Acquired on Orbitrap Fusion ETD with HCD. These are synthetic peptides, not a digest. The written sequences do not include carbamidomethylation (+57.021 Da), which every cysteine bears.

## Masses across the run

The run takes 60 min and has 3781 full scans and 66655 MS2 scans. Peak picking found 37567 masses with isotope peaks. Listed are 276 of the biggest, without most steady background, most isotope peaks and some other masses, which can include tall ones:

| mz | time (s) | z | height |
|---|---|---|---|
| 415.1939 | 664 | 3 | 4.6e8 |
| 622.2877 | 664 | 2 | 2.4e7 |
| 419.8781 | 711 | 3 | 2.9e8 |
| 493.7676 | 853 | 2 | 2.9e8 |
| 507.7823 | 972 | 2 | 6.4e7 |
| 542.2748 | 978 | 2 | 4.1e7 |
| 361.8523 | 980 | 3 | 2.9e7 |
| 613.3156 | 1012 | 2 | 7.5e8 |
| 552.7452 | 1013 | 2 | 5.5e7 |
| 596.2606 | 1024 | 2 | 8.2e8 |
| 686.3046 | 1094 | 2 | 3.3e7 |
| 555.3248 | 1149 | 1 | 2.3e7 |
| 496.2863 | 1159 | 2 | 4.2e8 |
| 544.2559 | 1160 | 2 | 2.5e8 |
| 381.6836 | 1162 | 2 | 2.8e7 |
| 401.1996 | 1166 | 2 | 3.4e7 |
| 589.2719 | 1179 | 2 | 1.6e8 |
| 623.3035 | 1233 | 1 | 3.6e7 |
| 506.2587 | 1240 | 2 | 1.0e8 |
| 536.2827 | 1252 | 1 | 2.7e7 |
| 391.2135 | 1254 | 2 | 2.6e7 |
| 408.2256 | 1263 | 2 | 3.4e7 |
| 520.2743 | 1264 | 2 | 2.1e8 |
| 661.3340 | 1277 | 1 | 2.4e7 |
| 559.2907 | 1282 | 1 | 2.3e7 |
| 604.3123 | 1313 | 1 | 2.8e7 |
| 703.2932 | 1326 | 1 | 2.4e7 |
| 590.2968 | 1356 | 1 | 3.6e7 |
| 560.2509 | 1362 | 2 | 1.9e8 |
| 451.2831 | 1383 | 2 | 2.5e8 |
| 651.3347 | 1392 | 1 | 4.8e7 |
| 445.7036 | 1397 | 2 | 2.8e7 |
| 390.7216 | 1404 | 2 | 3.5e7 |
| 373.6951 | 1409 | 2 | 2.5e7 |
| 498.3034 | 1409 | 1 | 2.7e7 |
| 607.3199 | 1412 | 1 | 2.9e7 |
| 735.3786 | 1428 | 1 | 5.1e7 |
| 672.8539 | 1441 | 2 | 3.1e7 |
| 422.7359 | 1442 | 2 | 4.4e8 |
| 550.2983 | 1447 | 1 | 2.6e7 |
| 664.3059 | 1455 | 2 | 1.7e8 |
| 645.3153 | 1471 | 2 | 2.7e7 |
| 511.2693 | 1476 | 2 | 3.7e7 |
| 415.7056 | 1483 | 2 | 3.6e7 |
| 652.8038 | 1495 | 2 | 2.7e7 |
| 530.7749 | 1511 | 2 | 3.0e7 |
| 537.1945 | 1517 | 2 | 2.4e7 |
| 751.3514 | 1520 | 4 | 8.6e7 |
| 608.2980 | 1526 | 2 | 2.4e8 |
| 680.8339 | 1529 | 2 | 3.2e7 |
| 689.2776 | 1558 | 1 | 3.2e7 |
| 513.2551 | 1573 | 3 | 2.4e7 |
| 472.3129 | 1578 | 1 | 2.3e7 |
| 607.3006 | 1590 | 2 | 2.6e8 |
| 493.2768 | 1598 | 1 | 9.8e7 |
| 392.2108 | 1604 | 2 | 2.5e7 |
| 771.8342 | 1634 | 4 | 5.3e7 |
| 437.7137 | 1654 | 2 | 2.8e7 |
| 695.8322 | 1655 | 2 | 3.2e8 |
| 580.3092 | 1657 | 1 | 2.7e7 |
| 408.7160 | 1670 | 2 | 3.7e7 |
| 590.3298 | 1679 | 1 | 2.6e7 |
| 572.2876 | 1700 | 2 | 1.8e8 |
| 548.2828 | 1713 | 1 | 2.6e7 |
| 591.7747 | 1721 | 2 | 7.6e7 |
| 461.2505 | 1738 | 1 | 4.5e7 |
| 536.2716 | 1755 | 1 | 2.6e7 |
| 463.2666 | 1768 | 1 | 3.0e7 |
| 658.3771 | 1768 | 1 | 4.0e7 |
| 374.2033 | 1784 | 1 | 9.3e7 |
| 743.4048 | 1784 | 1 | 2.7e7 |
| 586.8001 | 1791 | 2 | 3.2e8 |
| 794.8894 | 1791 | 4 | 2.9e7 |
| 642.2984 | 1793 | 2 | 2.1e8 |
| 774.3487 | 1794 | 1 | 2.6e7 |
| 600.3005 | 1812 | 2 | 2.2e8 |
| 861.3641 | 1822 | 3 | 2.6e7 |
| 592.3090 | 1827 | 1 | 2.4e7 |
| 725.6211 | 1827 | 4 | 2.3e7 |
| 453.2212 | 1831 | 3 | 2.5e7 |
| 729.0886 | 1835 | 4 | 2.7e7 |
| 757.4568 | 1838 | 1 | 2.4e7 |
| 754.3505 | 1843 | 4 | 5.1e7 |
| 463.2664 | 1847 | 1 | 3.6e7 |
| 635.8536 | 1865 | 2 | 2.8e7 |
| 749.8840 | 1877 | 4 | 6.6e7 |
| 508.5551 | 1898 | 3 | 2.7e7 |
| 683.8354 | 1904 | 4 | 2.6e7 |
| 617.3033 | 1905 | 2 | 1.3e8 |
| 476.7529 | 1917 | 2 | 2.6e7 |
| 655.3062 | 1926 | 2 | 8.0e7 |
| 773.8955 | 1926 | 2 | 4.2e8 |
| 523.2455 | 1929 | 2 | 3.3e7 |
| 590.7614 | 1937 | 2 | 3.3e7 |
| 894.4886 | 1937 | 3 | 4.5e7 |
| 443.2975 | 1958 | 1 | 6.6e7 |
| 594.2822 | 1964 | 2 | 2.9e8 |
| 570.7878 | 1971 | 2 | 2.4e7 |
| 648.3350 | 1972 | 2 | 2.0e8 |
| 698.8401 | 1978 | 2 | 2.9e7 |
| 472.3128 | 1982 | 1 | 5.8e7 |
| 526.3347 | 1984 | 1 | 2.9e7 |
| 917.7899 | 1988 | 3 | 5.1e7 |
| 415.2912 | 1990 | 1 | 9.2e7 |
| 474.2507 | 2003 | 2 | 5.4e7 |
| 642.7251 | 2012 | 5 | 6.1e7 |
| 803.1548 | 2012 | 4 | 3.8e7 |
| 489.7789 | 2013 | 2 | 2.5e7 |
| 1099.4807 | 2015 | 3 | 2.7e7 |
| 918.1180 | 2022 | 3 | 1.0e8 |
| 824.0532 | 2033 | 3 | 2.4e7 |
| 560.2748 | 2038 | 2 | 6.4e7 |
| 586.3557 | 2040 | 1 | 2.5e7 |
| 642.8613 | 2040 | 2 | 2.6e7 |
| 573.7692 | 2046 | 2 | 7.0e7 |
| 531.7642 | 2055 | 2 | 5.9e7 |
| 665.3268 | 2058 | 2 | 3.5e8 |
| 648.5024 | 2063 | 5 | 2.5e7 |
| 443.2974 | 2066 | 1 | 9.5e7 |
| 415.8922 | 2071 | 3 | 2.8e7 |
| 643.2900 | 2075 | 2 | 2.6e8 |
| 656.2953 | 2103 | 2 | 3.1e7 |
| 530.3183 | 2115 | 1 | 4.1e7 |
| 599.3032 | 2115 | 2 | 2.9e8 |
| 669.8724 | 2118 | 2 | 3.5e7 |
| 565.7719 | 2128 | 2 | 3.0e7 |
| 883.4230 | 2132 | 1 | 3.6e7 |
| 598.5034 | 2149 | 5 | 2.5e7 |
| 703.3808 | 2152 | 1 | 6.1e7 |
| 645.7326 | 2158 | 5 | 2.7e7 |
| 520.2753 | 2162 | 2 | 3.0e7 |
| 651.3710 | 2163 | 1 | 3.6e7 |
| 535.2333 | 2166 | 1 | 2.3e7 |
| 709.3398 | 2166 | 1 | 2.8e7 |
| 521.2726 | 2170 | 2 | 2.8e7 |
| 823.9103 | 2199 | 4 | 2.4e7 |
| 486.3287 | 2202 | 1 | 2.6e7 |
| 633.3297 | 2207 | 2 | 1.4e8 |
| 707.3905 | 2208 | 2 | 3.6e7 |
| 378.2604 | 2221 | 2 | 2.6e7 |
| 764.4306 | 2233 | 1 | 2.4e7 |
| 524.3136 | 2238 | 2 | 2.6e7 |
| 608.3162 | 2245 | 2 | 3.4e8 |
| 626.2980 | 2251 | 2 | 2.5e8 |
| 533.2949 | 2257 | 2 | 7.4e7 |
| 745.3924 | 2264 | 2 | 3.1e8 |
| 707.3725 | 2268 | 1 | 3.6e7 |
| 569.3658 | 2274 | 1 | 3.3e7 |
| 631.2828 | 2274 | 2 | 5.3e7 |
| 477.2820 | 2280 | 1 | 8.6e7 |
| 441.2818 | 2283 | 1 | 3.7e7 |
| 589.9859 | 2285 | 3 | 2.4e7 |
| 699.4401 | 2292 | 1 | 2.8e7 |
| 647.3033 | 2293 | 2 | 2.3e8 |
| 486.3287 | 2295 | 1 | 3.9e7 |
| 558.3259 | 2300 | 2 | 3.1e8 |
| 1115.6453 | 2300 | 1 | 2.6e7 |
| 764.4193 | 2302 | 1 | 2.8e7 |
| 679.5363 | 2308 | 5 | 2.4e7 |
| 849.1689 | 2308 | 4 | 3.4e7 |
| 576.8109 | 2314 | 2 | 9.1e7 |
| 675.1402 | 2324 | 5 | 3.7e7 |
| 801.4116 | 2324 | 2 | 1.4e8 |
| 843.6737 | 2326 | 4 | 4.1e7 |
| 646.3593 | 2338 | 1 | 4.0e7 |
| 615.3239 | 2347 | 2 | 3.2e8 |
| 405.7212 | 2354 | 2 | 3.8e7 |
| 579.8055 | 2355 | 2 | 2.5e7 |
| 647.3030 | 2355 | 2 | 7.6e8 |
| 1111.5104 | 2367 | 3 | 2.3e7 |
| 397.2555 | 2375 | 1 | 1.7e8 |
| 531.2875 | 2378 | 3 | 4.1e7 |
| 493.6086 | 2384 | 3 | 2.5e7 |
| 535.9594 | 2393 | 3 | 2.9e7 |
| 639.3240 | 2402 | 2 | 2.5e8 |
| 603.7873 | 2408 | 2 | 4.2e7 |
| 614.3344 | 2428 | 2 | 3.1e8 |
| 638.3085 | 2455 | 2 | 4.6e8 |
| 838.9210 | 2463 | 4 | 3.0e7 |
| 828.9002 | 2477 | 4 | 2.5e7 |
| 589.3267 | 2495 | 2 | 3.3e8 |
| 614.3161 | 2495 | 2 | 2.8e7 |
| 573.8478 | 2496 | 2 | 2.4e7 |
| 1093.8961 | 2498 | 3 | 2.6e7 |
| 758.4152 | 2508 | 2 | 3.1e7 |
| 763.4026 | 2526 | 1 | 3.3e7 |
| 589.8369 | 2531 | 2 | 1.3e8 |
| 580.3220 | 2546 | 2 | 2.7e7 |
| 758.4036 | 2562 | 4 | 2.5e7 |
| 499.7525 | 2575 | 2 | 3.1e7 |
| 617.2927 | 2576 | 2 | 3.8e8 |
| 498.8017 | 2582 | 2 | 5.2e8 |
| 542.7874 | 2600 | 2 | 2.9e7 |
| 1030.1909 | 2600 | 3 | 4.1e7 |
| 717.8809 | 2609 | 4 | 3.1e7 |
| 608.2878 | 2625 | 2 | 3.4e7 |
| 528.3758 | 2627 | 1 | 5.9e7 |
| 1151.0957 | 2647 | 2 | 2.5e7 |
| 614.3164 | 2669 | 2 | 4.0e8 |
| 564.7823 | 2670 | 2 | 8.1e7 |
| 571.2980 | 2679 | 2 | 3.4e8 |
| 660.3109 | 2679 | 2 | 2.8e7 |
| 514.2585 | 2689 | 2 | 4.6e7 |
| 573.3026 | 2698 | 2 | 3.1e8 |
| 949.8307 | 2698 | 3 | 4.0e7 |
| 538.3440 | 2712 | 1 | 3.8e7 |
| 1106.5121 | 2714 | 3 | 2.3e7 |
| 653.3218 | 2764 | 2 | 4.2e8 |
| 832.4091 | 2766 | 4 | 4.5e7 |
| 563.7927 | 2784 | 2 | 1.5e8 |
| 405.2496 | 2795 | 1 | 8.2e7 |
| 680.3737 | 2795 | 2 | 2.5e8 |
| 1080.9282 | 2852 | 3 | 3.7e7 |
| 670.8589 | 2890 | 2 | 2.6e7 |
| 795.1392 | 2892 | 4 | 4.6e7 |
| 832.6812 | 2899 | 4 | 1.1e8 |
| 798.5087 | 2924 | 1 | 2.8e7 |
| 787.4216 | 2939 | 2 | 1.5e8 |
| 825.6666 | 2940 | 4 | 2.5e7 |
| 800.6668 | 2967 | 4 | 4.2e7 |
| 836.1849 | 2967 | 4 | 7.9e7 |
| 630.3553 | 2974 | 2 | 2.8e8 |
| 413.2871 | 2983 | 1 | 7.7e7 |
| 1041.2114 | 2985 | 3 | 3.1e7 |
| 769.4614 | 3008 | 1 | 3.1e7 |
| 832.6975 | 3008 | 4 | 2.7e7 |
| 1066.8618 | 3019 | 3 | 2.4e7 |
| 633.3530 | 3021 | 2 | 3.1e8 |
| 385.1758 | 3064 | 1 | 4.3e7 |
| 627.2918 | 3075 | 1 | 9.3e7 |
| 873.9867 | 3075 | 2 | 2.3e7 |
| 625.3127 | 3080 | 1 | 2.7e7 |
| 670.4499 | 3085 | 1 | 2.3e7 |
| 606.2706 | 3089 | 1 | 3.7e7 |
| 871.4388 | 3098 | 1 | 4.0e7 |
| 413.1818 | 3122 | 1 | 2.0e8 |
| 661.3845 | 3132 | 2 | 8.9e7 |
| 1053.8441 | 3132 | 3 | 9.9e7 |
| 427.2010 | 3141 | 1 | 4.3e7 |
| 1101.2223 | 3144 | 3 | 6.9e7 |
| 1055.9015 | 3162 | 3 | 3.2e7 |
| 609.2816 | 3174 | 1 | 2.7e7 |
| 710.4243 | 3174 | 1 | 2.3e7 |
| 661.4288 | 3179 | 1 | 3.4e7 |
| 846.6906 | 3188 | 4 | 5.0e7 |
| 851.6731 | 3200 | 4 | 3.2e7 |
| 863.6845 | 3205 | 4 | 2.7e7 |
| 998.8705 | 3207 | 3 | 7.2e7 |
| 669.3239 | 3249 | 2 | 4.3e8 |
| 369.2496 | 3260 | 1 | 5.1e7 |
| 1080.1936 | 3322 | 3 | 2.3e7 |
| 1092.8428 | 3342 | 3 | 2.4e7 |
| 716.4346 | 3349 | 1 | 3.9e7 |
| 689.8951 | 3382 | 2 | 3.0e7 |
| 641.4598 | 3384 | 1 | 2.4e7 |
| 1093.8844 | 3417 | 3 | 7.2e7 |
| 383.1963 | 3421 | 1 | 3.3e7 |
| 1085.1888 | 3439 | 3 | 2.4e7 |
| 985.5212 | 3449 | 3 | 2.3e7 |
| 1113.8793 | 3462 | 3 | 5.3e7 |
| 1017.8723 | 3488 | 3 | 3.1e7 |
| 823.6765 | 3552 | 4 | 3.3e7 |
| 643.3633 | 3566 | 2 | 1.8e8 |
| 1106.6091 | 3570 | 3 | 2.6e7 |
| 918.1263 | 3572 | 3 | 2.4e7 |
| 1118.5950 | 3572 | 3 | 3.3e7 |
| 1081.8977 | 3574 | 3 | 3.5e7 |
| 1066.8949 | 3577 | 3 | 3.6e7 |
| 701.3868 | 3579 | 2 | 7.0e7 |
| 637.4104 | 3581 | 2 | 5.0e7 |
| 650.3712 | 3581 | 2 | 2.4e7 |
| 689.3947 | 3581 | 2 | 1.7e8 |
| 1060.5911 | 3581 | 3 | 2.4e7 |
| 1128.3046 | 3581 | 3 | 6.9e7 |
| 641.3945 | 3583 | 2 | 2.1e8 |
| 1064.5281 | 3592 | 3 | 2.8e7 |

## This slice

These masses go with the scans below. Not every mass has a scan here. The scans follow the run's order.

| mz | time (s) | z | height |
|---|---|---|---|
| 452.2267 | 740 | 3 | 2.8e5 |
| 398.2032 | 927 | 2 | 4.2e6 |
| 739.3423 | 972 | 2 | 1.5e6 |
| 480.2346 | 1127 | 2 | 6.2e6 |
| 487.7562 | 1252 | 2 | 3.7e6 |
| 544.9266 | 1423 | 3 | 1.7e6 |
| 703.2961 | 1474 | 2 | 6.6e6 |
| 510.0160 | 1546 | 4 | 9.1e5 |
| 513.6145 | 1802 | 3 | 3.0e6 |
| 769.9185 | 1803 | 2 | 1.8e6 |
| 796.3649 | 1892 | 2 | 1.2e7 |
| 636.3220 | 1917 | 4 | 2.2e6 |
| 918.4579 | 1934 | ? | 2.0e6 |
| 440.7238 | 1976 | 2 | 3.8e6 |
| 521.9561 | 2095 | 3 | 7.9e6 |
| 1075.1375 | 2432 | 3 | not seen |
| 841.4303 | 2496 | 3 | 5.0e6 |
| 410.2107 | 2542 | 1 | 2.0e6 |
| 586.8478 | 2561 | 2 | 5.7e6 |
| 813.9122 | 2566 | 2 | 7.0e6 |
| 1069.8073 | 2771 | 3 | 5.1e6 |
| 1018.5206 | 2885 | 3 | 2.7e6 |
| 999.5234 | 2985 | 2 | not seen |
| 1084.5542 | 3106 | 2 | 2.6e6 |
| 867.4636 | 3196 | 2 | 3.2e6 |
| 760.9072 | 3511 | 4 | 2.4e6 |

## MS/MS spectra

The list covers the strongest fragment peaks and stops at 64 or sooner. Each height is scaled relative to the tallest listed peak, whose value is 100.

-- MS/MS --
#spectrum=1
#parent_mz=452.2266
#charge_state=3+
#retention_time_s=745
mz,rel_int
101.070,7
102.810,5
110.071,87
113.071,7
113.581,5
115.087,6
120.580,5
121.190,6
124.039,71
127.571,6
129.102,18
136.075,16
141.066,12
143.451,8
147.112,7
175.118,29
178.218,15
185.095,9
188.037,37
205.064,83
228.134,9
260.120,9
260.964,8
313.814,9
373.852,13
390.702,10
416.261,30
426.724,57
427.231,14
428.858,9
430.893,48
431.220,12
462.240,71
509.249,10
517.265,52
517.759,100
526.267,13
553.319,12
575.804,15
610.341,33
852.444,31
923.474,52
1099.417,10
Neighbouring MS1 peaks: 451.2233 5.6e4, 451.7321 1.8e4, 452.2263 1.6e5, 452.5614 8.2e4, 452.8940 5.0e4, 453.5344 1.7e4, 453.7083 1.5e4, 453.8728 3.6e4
Putative peptide: GM(+15.99)VQAGGQGHGLAR
How sure: secure, 99%
Identified fragments:
101.070,imm(Q)
110.071,imm(H)
141.066,b2-CH4SO
175.118,y1
205.064,b2
228.134,internal VQ
416.261,y4
426.724,y9++
427.231,y9++ 13C
430.893,p-CH4SO+++
431.220,p-CH4SO+++ 13C
462.240,y10++
517.759,y11-NH3++
526.267,y11++
553.319,y5
575.804,y12++
610.341,y6
852.444,y9
923.474,y10

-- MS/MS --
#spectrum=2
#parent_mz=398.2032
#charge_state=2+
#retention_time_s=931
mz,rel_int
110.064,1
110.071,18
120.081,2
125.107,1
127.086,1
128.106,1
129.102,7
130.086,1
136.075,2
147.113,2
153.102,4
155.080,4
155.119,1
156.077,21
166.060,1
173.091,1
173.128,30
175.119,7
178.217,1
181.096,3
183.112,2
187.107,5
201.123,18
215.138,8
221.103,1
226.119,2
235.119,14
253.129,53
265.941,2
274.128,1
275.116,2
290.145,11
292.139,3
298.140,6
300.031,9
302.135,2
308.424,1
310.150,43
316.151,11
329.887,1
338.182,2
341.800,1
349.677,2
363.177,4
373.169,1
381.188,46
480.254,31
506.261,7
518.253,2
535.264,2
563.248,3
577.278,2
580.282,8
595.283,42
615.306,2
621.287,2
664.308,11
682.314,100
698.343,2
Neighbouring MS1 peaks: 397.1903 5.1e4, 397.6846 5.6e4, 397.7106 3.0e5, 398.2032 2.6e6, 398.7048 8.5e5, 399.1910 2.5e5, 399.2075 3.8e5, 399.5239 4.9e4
Putative peptide: ISDVAGPH
How sure: secure, 99%
Identified fragments:
110.071,imm(H)
127.086,internal GP-CO
155.080,internal GP
156.077,y1
173.128,a2
183.112,b2-H2O
201.123,b2
226.119,internal AGP
235.119,y2-H2O
253.129,y2
292.139,y3-H2O
302.135,internal SDV
310.150,y3
316.151,b3
363.177,y4-H2O
373.169,internal SDVA
381.188,y4
480.254,y5
595.283,y6
664.308,y7-H2O
682.314,y7

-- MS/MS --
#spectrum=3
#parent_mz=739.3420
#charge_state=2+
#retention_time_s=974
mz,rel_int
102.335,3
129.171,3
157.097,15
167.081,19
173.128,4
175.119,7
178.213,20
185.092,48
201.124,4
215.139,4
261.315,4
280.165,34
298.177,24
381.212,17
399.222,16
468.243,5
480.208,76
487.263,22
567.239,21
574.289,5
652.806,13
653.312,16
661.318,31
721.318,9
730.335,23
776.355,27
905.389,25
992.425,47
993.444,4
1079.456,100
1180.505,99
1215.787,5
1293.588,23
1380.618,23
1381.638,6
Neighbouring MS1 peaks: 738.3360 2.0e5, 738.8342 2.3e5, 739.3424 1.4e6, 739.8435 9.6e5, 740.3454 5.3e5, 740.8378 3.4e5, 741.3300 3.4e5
Putative peptide: PSITSSEDSSPSQR
How sure: secure, 99%
Identified fragments:
157.097,a2
167.081,b2-H2O
173.128,internal SI-CO
175.119,y1
185.092,b2
201.124,internal SI
215.139,internal IT
280.165,b3-H2O
298.177,b3
381.212,b4-H2O
399.222,b4
468.243,b5-H2O
487.263,y4
574.289,y5
661.318,y6
730.335,p-H2O++
776.355,y7
905.389,y8
992.425,y9
993.444,y9 13C
1079.456,y10
1180.505,y11
1293.588,y12
1380.618,y13
1381.638,y13 13C

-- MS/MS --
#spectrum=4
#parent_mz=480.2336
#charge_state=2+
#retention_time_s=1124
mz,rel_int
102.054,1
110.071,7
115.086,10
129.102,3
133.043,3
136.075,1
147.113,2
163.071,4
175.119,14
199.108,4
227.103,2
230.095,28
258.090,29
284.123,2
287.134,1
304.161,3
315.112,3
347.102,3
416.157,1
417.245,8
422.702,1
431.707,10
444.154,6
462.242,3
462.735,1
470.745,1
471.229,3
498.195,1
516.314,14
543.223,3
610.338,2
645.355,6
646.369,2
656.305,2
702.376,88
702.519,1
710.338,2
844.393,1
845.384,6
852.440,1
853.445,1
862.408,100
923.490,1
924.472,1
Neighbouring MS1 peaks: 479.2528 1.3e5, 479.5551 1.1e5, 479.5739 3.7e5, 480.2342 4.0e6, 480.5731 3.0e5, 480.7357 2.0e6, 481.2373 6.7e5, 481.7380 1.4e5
Putative peptide: PCGEVLER
How sure: secure, 99%
Identified fragments:
102.054,imm(E)
133.043,imm(C(cam))
175.119,y1
230.095,a2
258.090,b2
287.134,y2-NH3
304.161,y2
315.112,b3
347.102,internal CGE
416.157,a4
417.245,y3
422.702,y7-H2O++
431.707,y7++
444.154,b4
471.229,p-H2O++
516.314,y4
543.223,b5
645.355,y5
646.369,y5 13C
656.305,b6
702.376,y6
844.393,y7-H2O
845.384,y7-NH3
862.408,y7

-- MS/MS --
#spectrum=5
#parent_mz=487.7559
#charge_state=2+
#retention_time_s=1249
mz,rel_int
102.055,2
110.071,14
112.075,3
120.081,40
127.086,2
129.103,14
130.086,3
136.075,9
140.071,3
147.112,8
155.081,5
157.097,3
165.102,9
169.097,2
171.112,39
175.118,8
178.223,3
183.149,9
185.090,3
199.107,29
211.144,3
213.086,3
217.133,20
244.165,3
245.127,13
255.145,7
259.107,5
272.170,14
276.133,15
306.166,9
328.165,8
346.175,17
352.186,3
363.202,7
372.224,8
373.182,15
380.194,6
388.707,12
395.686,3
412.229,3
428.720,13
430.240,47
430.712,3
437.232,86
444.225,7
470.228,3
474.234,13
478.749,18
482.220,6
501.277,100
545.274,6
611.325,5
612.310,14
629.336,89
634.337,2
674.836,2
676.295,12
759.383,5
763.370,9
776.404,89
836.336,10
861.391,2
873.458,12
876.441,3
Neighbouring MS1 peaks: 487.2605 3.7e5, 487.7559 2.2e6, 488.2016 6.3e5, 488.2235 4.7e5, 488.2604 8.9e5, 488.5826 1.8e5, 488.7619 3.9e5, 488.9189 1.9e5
Putative peptide: TPFQAGTPR
How sure: secure, 99%
Identified fragments:
120.081,imm(F)
171.112,a2
175.118,y1
199.107,b2
217.133,internal PF-CO
245.127,internal PF
255.145,y2-NH3
272.170,y2
276.133,internal FQ
306.166,y6-H2O++
328.165,b3-H2O
346.175,b3
373.182,internal PFQ
380.194,y7-NH3++
388.707,y7++
412.229,y4-H2O
428.720,y8-NH3++
430.240,y4
437.232,y8++
444.225,internal PFQA
474.234,b4
478.749,p-H2O++
501.277,y5
545.274,b5
611.325,y6-H2O
612.310,y6-NH3
629.336,y6
759.383,y7-NH3
776.404,y7
873.458,y8

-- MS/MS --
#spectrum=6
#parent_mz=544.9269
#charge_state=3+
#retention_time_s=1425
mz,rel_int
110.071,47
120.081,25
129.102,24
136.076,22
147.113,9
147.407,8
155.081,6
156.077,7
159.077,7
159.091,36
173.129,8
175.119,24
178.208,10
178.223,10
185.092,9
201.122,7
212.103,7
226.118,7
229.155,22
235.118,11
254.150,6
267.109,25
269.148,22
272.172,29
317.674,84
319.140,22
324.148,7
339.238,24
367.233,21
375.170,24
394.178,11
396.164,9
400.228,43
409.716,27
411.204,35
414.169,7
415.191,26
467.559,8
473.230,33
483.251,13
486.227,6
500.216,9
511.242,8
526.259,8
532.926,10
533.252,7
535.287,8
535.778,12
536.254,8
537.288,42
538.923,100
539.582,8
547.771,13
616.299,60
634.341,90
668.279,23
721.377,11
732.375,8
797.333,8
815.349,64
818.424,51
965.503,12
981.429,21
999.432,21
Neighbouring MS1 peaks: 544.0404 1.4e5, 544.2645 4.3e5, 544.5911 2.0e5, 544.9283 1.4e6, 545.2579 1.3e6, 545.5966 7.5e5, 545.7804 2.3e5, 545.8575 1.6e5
Putative peptide: GGTWHEFPSPHQPR
How sure: secure, 99%
Identified fragments:
110.071,imm(H)
120.081,imm(F)
159.077,internal GT
159.091,imm(W)
175.119,y1
185.092,internal PS
226.118,internal QP
235.118,internal PH
267.109,internal HE
269.148,y4++
272.172,y2
317.674,y5++
324.148,internal WH
400.228,y3
409.716,y7++
473.230,y11+++
483.251,y8++
500.216,b9++
537.288,y4
538.923,p-H2O+++
547.771,y9++
616.299,y10++
634.341,y5
668.279,b6
721.377,y6
797.333,b7-H2O
815.349,b7
818.424,y7
965.503,y8
981.429,b9-H2O
999.432,b9

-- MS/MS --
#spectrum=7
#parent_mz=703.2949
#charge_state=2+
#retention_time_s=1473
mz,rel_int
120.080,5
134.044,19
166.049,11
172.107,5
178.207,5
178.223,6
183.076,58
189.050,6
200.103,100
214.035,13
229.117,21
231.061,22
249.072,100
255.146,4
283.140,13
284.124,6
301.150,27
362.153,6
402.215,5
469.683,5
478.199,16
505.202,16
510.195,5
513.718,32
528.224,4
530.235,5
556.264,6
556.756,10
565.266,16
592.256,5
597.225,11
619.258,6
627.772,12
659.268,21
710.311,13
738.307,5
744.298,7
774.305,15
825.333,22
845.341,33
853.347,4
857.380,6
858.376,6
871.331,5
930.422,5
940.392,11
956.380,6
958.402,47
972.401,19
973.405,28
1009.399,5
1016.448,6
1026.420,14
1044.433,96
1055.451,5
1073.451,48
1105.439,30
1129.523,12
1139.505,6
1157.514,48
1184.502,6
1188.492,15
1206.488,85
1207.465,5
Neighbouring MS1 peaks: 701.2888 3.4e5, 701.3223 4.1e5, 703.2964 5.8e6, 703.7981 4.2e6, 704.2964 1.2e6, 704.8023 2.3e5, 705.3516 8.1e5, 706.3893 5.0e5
Putative peptide: AQTFSGHEDALDD
How sure: secure, 99%
Identified fragments:
120.080,imm(F)
134.044,y1
172.107,a2
183.076,b2-NH3
200.103,b2
229.117,internal LD
231.061,y2-H2O
249.072,y2
283.140,b3-H2O
284.124,b3-NH3
301.150,b3
362.153,y3
478.199,b9-H2O++
513.718,b10-H2O++
627.772,b12-H2O++
858.376,b8
871.331,y8
956.380,b9-NH3
973.405,b9
1016.448,a10
1026.420,b10-H2O
1044.433,b10
1105.439,y10
1129.523,a11
1139.505,b11-H2O
1157.514,b11
1188.492,y11-H2O
1206.488,y11

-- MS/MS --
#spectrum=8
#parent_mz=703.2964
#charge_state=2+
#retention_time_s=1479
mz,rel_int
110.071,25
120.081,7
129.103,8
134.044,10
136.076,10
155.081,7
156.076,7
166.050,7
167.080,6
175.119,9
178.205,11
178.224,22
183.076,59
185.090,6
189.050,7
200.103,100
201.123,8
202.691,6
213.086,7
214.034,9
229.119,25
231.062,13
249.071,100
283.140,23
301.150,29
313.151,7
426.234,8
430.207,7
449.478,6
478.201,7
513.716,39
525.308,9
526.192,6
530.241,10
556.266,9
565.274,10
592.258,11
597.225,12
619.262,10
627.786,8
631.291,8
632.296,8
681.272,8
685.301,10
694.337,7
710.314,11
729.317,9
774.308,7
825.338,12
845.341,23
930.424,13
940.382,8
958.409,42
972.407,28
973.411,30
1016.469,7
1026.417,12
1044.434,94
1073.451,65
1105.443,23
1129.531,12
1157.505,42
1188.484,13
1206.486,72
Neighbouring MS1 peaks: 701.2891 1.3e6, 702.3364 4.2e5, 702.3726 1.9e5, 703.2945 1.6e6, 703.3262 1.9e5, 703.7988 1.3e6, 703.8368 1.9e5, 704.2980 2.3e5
Same precursor as scan 7 and at about the same time. Shared peaks include that scan's b3, b9, b10, b11, y1, y2, y10 and y11.
Putative peptide: AQTFSGHEDALDD
How sure: secure, 99%
Identified fragments:
110.071,imm(H)
120.081,imm(F)
134.044,y1
183.076,b2-NH3
200.103,b2
201.123,internal LD-CO
229.119,internal LD
231.062,y2-H2O
249.071,y2
283.140,b3-H2O
301.150,b3
430.207,b4-H2O
478.201,b9-H2O++
513.716,b10-H2O++
973.411,b9
1026.417,b10-H2O
1044.434,b10
1105.443,y10
1129.531,a11
1157.505,b11
1188.484,y11-H2O
1206.486,y11

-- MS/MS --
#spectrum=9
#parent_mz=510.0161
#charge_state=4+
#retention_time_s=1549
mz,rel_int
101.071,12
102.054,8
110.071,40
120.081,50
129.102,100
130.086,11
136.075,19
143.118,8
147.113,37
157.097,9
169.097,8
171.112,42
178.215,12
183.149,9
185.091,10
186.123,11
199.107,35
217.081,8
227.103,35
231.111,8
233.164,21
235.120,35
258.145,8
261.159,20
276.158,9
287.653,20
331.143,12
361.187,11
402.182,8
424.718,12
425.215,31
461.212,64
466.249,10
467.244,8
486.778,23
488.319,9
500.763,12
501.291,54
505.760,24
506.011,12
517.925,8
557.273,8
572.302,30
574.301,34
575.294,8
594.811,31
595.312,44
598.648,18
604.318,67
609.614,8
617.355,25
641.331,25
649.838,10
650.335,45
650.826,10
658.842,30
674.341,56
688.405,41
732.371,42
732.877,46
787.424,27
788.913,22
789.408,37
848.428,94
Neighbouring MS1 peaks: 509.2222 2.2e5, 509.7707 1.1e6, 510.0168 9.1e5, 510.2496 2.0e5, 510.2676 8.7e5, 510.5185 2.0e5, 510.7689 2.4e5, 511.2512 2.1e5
Putative peptide: PEPHIFQSEGKIGNQVEK
How sure: secure, 99%
Identified fragments:
101.071,imm(Q)
102.054,imm(E)
110.071,imm(H)
120.081,imm(F)
129.102,y1-H2O
130.086,y1-NH3
143.118,internal IG-CO
147.113,y1
171.112,internal IG
186.123,internal GK
199.107,a2
217.081,internal SE
227.103,b2
231.111,b4++
233.164,internal IF-CO
235.120,internal PH
258.145,y2-H2O
261.159,internal IF
276.158,y2
287.653,b5++
361.187,b6++
425.215,b7++
461.212,b4
486.778,y9++
505.760,p-NH3++++
506.011,p-NH3++++ 13C
574.301,b5
575.294,b5 13C
594.811,y11++
595.312,y11++ 13C
604.318,y16+++
649.838,y12-H2O++
650.335,y12-NH3++
650.826,y12-NH3++ 13C
658.842,y12++
674.341,y6
732.371,y13++
732.877,y13++ 13C
787.424,y7
788.913,y14++
789.408,y14++ 13C
848.428,y15-H2O++

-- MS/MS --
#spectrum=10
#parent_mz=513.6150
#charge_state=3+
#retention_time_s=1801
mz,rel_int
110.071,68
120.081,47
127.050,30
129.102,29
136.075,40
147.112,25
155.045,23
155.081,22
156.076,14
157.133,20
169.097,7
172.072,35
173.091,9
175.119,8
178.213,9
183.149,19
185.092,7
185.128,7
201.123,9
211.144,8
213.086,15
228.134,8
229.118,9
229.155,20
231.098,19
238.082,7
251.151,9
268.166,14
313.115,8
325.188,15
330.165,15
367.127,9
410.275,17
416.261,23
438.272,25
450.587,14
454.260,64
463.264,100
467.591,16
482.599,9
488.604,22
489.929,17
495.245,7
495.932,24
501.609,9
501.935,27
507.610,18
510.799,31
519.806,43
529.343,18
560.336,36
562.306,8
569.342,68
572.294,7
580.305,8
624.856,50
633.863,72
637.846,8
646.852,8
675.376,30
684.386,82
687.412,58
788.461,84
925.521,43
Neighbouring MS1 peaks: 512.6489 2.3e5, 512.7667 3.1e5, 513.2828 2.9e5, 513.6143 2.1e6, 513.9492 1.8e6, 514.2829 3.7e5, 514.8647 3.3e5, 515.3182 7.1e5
Putative peptide: GNTEVIHTGTLQRL
How sure: secure, 99%
Identified fragments:
110.071,imm(H)
155.045,b2-NH3
172.072,b2
201.123,internal EV-CO
213.086,internal TE-H2O
229.118,internal EV
231.098,internal TE
251.151,internal IH
330.165,internal TEV
416.261,y3
454.260,y8-H2O++
463.264,y8++
507.610,p-H2O+++
510.799,y9-H2O++
519.806,y9++
529.343,y4
560.336,y10-H2O++
569.342,y10++
624.856,y11-H2O++
633.863,y11++
675.376,y12-H2O++
684.386,y12++
687.412,y6
788.461,y7
925.521,y8

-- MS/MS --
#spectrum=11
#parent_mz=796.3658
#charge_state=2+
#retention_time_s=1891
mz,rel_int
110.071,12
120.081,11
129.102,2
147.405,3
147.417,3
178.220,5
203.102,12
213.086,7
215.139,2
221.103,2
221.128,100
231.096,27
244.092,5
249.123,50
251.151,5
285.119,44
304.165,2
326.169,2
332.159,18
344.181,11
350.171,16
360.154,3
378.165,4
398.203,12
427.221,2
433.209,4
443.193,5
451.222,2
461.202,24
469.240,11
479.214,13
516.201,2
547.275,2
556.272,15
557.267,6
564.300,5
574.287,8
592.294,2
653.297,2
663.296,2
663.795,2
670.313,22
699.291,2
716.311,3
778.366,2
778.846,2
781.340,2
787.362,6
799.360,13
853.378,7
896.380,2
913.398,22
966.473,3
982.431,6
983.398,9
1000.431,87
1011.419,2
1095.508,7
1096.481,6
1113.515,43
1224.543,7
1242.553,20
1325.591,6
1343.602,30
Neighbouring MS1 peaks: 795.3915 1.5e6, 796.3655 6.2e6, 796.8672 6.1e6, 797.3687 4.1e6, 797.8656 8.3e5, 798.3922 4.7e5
Putative peptide: TFTELSNENSALHE
How sure: secure, 99%
Identified fragments:
110.071,imm(H)
120.081,imm(F)
203.102,internal TE-CO
213.086,internal TE-H2O
221.128,a2
231.096,internal TE
244.092,internal NE
249.123,b2
251.151,internal LH
285.119,y2
326.169,internal TEL-H2O
332.159,b3-H2O
344.181,internal TEL
350.171,b3
360.154,internal FTE-H2O
378.165,internal FTE
398.203,y3
451.222,a4
461.202,b4-H2O
469.240,y4
479.214,b4
556.272,y5
557.267,y10++
564.300,a5
574.287,b5-H2O
592.294,b5
663.296,y12-H2O++
663.795,y12-NH3++
670.313,y6
781.340,y7-H2O
787.362,p-H2O++
799.360,y7
896.380,y8-NH3
913.398,y8
982.431,y9-H2O
983.398,y9-NH3
1000.431,y9
1095.508,y10-H2O
1096.481,y10-NH3
1113.515,y10
1224.543,y11-H2O
1242.553,y11
1325.591,y12-H2O
1343.602,y12

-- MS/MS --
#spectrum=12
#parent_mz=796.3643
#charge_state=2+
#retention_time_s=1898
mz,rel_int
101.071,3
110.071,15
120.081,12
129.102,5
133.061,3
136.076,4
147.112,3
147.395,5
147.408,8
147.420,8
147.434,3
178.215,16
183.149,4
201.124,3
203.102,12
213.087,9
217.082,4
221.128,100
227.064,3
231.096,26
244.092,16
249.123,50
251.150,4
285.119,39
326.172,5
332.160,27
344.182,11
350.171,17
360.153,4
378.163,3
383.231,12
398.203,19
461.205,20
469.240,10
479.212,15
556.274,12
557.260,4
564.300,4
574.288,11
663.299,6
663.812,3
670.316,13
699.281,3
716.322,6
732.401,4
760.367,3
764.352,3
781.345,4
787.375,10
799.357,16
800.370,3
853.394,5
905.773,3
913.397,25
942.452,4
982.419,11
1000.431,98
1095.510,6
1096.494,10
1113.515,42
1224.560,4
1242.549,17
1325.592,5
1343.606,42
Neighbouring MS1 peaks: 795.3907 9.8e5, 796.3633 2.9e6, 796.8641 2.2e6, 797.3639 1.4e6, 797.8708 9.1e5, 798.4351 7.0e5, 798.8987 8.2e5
Same precursor as scan 11 and at about the same time. The peaks in common include that scan's y6, y7, y8, y9, y10, y10++, y11 and y12.
Putative peptide: TFTELSNENSALHE
How sure: secure, 99%
Identified fragments:
110.071,imm(H)
120.081,imm(F)
201.124,internal LS
203.102,internal TE-CO
213.087,internal TE-H2O
221.128,a2
231.096,internal TE
244.092,internal NE
249.123,b2
251.150,internal LH
285.119,y2
326.172,internal TEL-H2O
332.160,b3-H2O
344.182,internal TEL
350.171,b3
360.153,internal FTE-H2O
378.163,internal FTE
398.203,y3
461.205,b4-H2O
469.240,y4
479.212,b4
556.274,y5
557.260,y10++
574.288,b5-H2O
663.299,y12-H2O++
670.316,y6
781.345,y7-H2O
799.357,y7
800.370,y7 13C
913.397,y8
982.419,y9-H2O
1000.431,y9
1095.510,y10-H2O
1096.494,y10-NH3
1113.515,y10
1242.549,y11
1325.592,y12-H2O
1343.606,y12

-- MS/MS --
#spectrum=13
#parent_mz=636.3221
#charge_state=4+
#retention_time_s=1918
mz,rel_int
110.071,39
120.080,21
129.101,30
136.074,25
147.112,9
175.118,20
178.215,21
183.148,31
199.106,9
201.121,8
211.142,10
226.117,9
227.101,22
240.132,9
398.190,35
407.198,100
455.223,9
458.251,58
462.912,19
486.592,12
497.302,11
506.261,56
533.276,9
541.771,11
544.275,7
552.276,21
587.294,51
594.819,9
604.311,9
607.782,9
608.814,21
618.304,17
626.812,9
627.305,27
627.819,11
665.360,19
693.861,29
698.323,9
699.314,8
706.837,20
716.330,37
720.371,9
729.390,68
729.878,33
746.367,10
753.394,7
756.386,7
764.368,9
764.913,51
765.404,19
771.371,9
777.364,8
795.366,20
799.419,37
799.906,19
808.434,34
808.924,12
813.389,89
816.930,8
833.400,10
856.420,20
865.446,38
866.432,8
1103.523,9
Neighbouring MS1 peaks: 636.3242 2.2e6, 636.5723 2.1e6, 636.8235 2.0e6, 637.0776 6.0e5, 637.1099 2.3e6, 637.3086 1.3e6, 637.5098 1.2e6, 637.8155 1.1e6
Putative peptide: PLSKAPENEHLLGAASNPEEPWR
How sure: secure, 99%
Identified fragments:
110.071,imm(H)
175.118,y1
183.148,a2
199.106,internal PE-CO
201.121,internal LS
211.142,b2
227.101,internal PE
398.190,y6-H2O++
407.198,y6++
455.223,y7-H2O++
458.251,y3
462.912,b13+++
486.592,b14+++
497.302,b5
552.276,b10++
587.294,y4
608.814,b11++
665.360,b12++
693.861,b13++
698.323,y5-H2O
699.314,y5-NH3
716.330,y5
720.371,y13++
729.390,b14++
756.386,b15-NH3++
764.913,b15++
765.404,b15++ 13C
795.366,y6-H2O
799.419,b16-H2O++
799.906,b16-NH3++
808.434,b16++
808.924,b16++ 13C
813.389,y6
856.420,b17-H2O++
865.446,b17++
1103.523,b10

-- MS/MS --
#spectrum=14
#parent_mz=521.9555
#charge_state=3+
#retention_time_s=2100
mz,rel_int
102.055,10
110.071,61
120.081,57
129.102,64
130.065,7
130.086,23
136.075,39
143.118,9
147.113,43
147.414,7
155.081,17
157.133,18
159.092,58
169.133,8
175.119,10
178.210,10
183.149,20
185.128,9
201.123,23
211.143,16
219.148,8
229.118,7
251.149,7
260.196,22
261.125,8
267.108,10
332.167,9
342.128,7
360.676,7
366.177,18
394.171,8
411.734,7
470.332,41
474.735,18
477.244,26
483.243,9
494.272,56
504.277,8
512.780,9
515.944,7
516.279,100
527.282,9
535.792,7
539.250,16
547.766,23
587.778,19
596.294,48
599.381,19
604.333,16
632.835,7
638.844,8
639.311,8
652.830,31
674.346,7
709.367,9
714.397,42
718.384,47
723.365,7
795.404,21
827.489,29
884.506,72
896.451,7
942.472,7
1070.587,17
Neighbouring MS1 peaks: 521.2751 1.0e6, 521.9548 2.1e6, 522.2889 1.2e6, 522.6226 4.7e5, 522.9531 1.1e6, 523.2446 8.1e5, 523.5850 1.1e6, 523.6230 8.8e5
Putative peptide: KVEHWGLDEPLLK
How sure: secure, 99%
Identified fragments:
102.055,imm(E)
110.071,imm(H)
129.102,y1-H2O
130.086,y1-NH3
147.113,y1
159.092,imm(W)
201.123,internal VE-CO
211.143,b2-NH3
229.118,internal VE
260.196,y2
267.108,internal EH
332.167,b5-NH3++
342.128,internal DEP
360.676,b6-NH3++
366.177,internal VEH
470.332,y4
474.735,b8-NH3++
477.244,b4-NH3
483.243,b8++
494.272,b4
515.944,p-H2O+++
516.279,p-NH3+++
527.282,y9-NH3++
535.792,y9++
539.250,b9-NH3++
547.766,b9++
587.778,b10-NH3++
596.294,b10++
599.381,y5
604.333,y10++
652.830,b11++
709.367,b12++
714.397,y6
718.384,y12++
827.489,y7
884.506,y8
1070.587,y9

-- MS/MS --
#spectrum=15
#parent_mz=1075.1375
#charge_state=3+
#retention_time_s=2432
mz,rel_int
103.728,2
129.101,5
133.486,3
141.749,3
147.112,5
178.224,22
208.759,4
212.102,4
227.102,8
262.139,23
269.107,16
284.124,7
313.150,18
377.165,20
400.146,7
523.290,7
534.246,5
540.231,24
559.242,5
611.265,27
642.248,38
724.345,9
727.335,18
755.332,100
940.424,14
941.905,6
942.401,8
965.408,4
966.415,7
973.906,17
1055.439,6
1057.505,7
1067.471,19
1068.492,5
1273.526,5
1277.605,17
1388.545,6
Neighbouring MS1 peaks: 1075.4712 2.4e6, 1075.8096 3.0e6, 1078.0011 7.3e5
Putative peptide: MHMGGQIPNTPLPEGFQDAM(+15.99)DSELAYDDK
How sure: secure, 99%
Identified fragments:
129.101,y1-H2O
147.112,y1
212.102,internal PN
227.102,internal PE
262.139,y2
269.107,b2
284.124,internal PEG
313.150,internal PNT
377.165,y3
400.146,b3
523.290,internal PNTPL
534.246,b10++
540.231,y4
559.242,internal PEGFQ
611.265,y5
642.248,b6
724.345,y6
727.335,a7
755.332,b7
940.424,y8
941.905,y17-CH4SO++
942.401,y17-CH4SO++ 13C
966.415,b9
973.906,y17++
1055.439,y9
1067.471,b10
1068.492,b10 13C
1273.526,y11
1277.605,b12
1388.545,y12

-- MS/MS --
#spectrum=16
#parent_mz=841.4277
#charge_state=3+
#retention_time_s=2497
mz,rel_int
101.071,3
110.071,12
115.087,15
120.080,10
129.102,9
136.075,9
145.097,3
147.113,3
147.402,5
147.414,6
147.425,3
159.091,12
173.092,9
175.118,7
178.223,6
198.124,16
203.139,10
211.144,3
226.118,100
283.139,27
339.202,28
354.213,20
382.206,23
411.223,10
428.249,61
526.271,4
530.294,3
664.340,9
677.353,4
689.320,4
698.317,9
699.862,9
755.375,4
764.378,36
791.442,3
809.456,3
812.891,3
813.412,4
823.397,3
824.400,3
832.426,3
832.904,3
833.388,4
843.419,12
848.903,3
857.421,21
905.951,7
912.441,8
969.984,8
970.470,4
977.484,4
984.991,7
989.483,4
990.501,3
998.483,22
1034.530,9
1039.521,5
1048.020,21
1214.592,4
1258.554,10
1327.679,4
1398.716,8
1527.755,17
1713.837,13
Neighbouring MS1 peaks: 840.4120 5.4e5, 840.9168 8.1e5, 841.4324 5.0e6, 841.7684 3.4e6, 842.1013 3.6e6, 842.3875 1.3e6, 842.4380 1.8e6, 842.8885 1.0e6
Putative peptide: TALSNSPHSRYLAEWPQGVPQLA
How sure: secure, 99%
Identified fragments:
101.071,imm(Q)
110.071,imm(H)
136.075,imm(Y)
145.097,a2
159.091,imm(W)
173.092,b2
198.124,internal PQ-CO
203.139,y2
226.118,internal PQ
283.139,internal PQG
339.202,internal PQL
382.206,internal PQGV
411.223,y4-NH3
428.249,y4
526.271,b10++
664.340,b12++
699.862,b13++
755.375,b14-H2O++
764.378,b14++
809.456,y8
848.903,b15-NH3++
857.421,b15++
905.951,b16++
969.984,b17++
970.470,b17++ 13C
989.483,b18-H2O++
998.483,b18++
1039.521,b19-NH3++
1048.020,b19++
1214.592,b11
1327.679,b12
1398.716,b13
1527.755,b14
1713.837,b15

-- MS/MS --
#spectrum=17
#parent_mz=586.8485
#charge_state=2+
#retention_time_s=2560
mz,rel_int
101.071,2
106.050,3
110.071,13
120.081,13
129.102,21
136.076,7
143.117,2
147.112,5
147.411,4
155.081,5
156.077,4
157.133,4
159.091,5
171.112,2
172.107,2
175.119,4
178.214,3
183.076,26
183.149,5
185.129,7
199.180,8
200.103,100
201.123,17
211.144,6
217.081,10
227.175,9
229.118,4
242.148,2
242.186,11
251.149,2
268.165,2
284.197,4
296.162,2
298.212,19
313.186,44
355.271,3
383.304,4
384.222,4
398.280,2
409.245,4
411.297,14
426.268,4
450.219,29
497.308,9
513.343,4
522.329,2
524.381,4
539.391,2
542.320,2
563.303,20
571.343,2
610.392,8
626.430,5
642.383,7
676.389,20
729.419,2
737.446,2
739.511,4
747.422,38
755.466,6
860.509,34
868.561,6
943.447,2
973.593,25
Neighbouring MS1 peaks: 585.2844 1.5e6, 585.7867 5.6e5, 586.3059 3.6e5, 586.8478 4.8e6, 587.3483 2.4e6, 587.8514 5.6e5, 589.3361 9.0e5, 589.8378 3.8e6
Putative peptide: AQILALLKSES
How sure: secure, 99%
Identified fragments:
101.071,imm(Q)
106.050,y1
157.133,internal LA-CO
172.107,a2
183.076,b2-NH3
185.129,internal LA
199.180,internal IL-CO
200.103,b2
217.081,y2-H2O
227.175,internal IL
242.148,internal QI
242.186,internal LK
296.162,b3-NH3
298.212,internal ILA
313.186,b3
355.271,internal LLK
398.280,a4
409.245,b4-NH3
411.297,internal ILAL
426.268,b4
450.219,y4
497.308,b5
542.320,y10-H2O++
563.303,y5
610.392,b6
676.389,y6
729.419,y7-H2O
747.422,y7
860.509,y8
973.593,y9

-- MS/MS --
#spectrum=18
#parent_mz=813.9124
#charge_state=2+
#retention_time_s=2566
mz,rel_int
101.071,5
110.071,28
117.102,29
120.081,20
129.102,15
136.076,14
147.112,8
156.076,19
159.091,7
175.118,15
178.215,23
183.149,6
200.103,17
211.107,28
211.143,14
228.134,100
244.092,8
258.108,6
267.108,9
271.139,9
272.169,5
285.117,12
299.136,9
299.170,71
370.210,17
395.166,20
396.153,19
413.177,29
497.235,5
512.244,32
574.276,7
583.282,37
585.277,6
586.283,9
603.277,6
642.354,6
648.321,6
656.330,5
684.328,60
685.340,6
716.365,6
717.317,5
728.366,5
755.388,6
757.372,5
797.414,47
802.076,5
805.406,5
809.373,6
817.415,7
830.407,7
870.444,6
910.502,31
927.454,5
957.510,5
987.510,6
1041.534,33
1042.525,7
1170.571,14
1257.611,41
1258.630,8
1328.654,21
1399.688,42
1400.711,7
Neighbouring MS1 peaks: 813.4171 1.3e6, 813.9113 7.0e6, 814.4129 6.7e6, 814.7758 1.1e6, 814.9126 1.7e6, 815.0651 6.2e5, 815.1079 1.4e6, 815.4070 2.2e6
Putative peptide: VQAASEMLLTAVQEH
How sure: secure, 99%
Identified fragments:
101.071,imm(Q)
110.071,imm(H)
156.076,y1
200.103,internal QA
211.107,b2-NH3
228.134,b2
258.108,internal QE
267.108,y2-H2O
271.139,internal QAA
285.117,y2
299.170,b3
370.210,b4
395.166,y3-H2O
396.153,y3-NH3
413.177,y3
512.244,y4
583.282,y5
586.283,b6
684.328,y6
685.340,y6 13C
717.317,b7
797.414,y7
805.406,p-NH3++
830.407,b8
910.502,y8
1041.534,y9
1042.525,y9 13C
1170.571,y10
1257.611,y11
1258.630,y11 13C
1328.654,y12
1399.688,y13
1400.711,y13 13C

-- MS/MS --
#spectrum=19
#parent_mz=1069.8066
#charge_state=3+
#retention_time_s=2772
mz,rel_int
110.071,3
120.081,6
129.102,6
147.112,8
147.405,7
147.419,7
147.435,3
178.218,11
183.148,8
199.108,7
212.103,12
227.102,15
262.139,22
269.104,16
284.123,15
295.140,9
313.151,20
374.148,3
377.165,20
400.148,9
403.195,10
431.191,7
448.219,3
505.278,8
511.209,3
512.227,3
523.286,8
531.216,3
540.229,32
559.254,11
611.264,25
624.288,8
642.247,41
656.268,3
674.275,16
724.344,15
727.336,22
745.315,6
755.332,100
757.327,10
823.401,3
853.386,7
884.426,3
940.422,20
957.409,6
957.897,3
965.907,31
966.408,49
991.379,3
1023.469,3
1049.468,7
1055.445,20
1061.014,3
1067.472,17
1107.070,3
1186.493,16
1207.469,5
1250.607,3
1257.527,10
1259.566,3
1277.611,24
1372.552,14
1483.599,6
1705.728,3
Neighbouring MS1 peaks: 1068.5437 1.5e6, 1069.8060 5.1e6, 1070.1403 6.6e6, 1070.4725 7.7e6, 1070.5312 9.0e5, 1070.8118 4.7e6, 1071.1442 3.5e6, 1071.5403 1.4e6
Against scan 15, this peptide measures about 15.99 Da lighter. Recurring here: scan 15's y1, y2, y3, y4, y5, y6, y8 and y9. Moved by the same mass, divided by the ion's charge: that scan's y11 to 1257.527, y12 to 1372.552, y17++ to 965.907.
Putative peptide: MHMGGQIPNTPLPEGFQDAMDSELAYDDK
How sure: secure, 99%
Identified fragments:
110.071,imm(H)
120.081,imm(F)
129.102,y1-H2O
147.112,y1
199.108,internal TP
212.103,internal PN
227.102,internal PE
262.139,y2
269.104,b2
284.123,internal PEG
295.140,internal PNT-H2O
313.151,internal PNT
374.148,internal MGGQ
377.165,y3
400.148,b3
431.191,internal PEGF
523.286,internal PNTPL
540.229,y4
559.254,internal PEGFQ
611.264,y5
642.247,b6
674.275,internal PEGFQD
724.344,y6
727.336,a7
755.332,b7
853.386,y7
940.422,y8
965.907,y17++
966.408,y17++ 13C
1049.468,b10-H2O
1055.445,y9
1067.472,b10
1186.493,y10
1257.527,y11
1277.611,b12
1372.552,y12
1483.599,y13-NH3

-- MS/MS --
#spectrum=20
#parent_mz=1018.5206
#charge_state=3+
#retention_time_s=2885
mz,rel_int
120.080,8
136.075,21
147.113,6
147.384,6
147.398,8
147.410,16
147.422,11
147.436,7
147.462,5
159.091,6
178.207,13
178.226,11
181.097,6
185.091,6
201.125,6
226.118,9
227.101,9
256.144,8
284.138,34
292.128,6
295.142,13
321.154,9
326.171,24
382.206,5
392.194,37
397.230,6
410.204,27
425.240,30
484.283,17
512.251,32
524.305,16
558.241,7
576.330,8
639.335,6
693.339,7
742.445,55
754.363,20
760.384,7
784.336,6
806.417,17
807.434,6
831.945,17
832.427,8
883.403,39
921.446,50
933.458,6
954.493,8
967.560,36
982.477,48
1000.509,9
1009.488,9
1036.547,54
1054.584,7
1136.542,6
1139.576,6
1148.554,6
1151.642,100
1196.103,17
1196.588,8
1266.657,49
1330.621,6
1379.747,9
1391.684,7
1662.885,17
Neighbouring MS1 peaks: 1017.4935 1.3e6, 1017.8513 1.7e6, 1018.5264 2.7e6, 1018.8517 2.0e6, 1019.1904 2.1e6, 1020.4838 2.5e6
Putative peptide: PEVVVDDEVPGPSAPWIDPSPQPQSLGLK
How sure: secure, 99%
Identified fragments:
147.113,y1
159.091,imm(W)
185.091,internal PS
201.125,internal SL
226.118,internal PQ
227.101,b2
256.144,internal PW-CO
284.138,internal PW
326.171,b3
397.230,internal PWI
410.204,internal PSPQ
425.240,b4
484.283,y9++
512.251,internal PWID
524.305,b5
576.330,y11++
639.335,b6
742.445,y7
754.363,b7
831.945,y15++
883.403,b8
967.560,y9
982.477,b9
1036.547,y20++
1054.584,y10
1136.542,b11
1151.642,y11
1266.657,y12
1379.747,y13
1391.684,b14
1662.885,y15

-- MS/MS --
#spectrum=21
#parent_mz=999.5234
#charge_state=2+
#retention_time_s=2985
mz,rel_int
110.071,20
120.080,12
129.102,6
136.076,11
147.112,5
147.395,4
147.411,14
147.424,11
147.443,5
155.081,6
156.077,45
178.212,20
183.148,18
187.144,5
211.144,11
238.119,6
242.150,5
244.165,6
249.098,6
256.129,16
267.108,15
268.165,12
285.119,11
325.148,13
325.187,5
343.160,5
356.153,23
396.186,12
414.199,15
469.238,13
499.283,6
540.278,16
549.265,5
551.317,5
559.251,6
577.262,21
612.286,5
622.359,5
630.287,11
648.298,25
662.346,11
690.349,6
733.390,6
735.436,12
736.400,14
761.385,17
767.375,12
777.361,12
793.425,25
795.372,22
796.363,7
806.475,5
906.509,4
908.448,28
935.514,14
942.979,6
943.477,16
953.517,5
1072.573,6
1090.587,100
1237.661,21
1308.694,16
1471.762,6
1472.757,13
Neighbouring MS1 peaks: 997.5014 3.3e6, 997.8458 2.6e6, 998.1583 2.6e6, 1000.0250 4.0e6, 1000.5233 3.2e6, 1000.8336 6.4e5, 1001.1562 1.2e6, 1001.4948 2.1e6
Putative peptide: IPGTSAYAFPSLGPVALAEH
How sure: secure, 99%
Identified fragments:
110.071,imm(H)
120.080,imm(F)
136.076,imm(Y)
155.081,internal PG
156.077,y1
183.148,a2
211.144,b2
238.119,internal PGT-H2O
256.129,internal PGT
267.108,y2-H2O
268.165,b3
285.119,y2
325.187,internal GPVA
343.160,internal PGTS
356.153,y3
414.199,internal PGTSA
469.238,y4
540.278,y5
551.317,internal PSLGPV
577.262,internal PGTSAY
662.346,a7
690.349,b7
733.390,a8
736.400,y7
761.385,b8
793.425,y8
906.509,y9
908.448,b9
942.979,y19++
1072.573,y11-H2O
1090.587,y11
1237.661,y12
1308.694,y13
1471.762,y14

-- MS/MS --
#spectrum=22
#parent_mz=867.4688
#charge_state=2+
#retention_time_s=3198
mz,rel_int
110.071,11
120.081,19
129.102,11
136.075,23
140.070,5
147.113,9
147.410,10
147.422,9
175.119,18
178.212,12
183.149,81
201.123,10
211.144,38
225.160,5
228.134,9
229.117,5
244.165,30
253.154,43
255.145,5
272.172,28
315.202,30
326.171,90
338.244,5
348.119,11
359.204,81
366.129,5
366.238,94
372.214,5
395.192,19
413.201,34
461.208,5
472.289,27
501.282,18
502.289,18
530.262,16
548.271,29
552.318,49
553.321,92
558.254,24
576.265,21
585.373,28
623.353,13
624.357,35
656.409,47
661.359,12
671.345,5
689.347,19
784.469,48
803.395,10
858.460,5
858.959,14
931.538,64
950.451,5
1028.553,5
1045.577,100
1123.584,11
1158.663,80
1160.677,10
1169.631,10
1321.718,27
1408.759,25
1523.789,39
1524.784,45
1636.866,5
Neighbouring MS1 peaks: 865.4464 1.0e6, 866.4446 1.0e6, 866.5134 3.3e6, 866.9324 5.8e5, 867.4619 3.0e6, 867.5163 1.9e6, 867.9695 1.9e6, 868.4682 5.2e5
Putative peptide: PLDSYLNFQALISPR
How sure: secure, 99%
Identified fragments:
120.081,imm(F)
136.075,imm(Y)
175.119,y1
183.149,a2
201.123,internal IS
211.144,b2
228.134,internal LN
229.117,internal LD
255.145,y2-NH3
272.172,y2
326.171,b3
348.119,internal DSY-H2O
359.204,y3
366.129,internal DSY
395.192,b4-H2O
413.201,b4
461.208,internal NFQA
472.289,y4
548.271,a5
558.254,b5-H2O
576.265,b5
585.373,y5
656.409,y6
661.359,y11++
671.345,b6-H2O
689.347,b6
784.469,y7
803.395,b7
858.460,p-H2O++
858.959,p-NH3++
931.538,y8
950.451,b8
1028.553,y9-NH3
1045.577,y9
1158.663,y10
1321.718,y11
1408.759,y12
1523.789,y13
1524.784,y13 13C
1636.866,y14

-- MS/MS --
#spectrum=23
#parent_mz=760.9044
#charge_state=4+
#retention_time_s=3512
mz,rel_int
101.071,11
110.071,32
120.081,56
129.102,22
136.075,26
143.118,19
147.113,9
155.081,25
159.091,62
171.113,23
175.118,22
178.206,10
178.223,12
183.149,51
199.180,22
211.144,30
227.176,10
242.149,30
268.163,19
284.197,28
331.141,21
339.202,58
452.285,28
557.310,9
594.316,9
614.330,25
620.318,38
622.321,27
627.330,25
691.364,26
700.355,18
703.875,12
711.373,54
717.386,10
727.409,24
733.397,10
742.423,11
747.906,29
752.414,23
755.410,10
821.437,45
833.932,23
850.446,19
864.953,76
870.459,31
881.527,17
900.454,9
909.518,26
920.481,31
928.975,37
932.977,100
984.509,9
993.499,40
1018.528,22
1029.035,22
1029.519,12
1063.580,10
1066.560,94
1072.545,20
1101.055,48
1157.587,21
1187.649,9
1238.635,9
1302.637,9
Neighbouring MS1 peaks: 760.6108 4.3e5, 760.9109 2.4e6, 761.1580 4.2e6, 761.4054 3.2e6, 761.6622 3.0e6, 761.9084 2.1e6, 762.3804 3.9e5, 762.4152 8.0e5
Putative peptide: PIQILTGWPGIPTHNIDAFVHIWTWK
How sure: probable, 90%
Identified fragments:
101.071,imm(Q)
110.071,imm(H)
120.081,imm(F)
129.102,y1-H2O
143.118,internal GI-CO
147.113,y1
155.081,internal PG
159.091,imm(W)
171.113,internal GI
183.149,a2
199.180,internal IL-CO
211.144,b2
227.176,internal IL
242.149,internal IQ
268.163,internal PGI
339.202,b3
452.285,b4
594.316,y9++
620.318,y4
622.321,y15+++
711.373,y18+++
733.397,y5
747.906,b14-NH3++
833.932,y13++
870.459,y6
881.527,a8
909.518,b8
932.977,y15++
1063.580,b10
1066.560,y18++
1187.649,y9
1238.635,y21++

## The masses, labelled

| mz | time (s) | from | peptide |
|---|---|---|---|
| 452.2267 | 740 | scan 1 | GM(+15.99)VQAGGQGHGLAR |
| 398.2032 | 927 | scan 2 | ISDVAGPH |
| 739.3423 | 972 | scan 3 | PSITSSEDSSPSQR |
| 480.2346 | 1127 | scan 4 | PCGEVLER |
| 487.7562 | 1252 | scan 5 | TPFQAGTPR |
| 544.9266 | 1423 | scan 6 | GGTWHEFPSPHQPR |
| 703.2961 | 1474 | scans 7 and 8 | AQTFSGHEDALDD |
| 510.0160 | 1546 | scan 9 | PEPHIFQSEGKIGNQVEK |
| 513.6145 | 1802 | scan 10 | GNTEVIHTGTLQRL |
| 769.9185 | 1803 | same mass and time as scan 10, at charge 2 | GNTEVIHTGTLQRL |
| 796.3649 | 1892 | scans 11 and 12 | TFTELSNENSALHE |
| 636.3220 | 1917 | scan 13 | PLSKAPENEHLLGAASNPEEPWR |
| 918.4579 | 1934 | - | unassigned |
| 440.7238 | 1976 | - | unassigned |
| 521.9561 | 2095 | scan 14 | KVEHWGLDEPLLK |
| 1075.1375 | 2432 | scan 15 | MHMGGQIPNTPLPEGFQDAM(+15.99)DSELAYDDK |
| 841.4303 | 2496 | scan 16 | TALSNSPHSRYLAEWPQGVPQLA |
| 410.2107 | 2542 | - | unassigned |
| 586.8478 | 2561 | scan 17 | AQILALLKSES |
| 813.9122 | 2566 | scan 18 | VQAASEMLLTAVQEH |
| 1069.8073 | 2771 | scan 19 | MHMGGQIPNTPLPEGFQDAMDSELAYDDK |
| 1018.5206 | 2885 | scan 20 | PEVVVDDEVPGPSAPWIDPSPQPQSLGLK |
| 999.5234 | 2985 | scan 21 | IPGTSAYAFPSLGPVALAEH |
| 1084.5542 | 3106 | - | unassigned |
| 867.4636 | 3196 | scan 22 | PLDSYLNFQALISPR |
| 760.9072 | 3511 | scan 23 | PIQILTGWPGIPTHNIDAFVHIWTWK |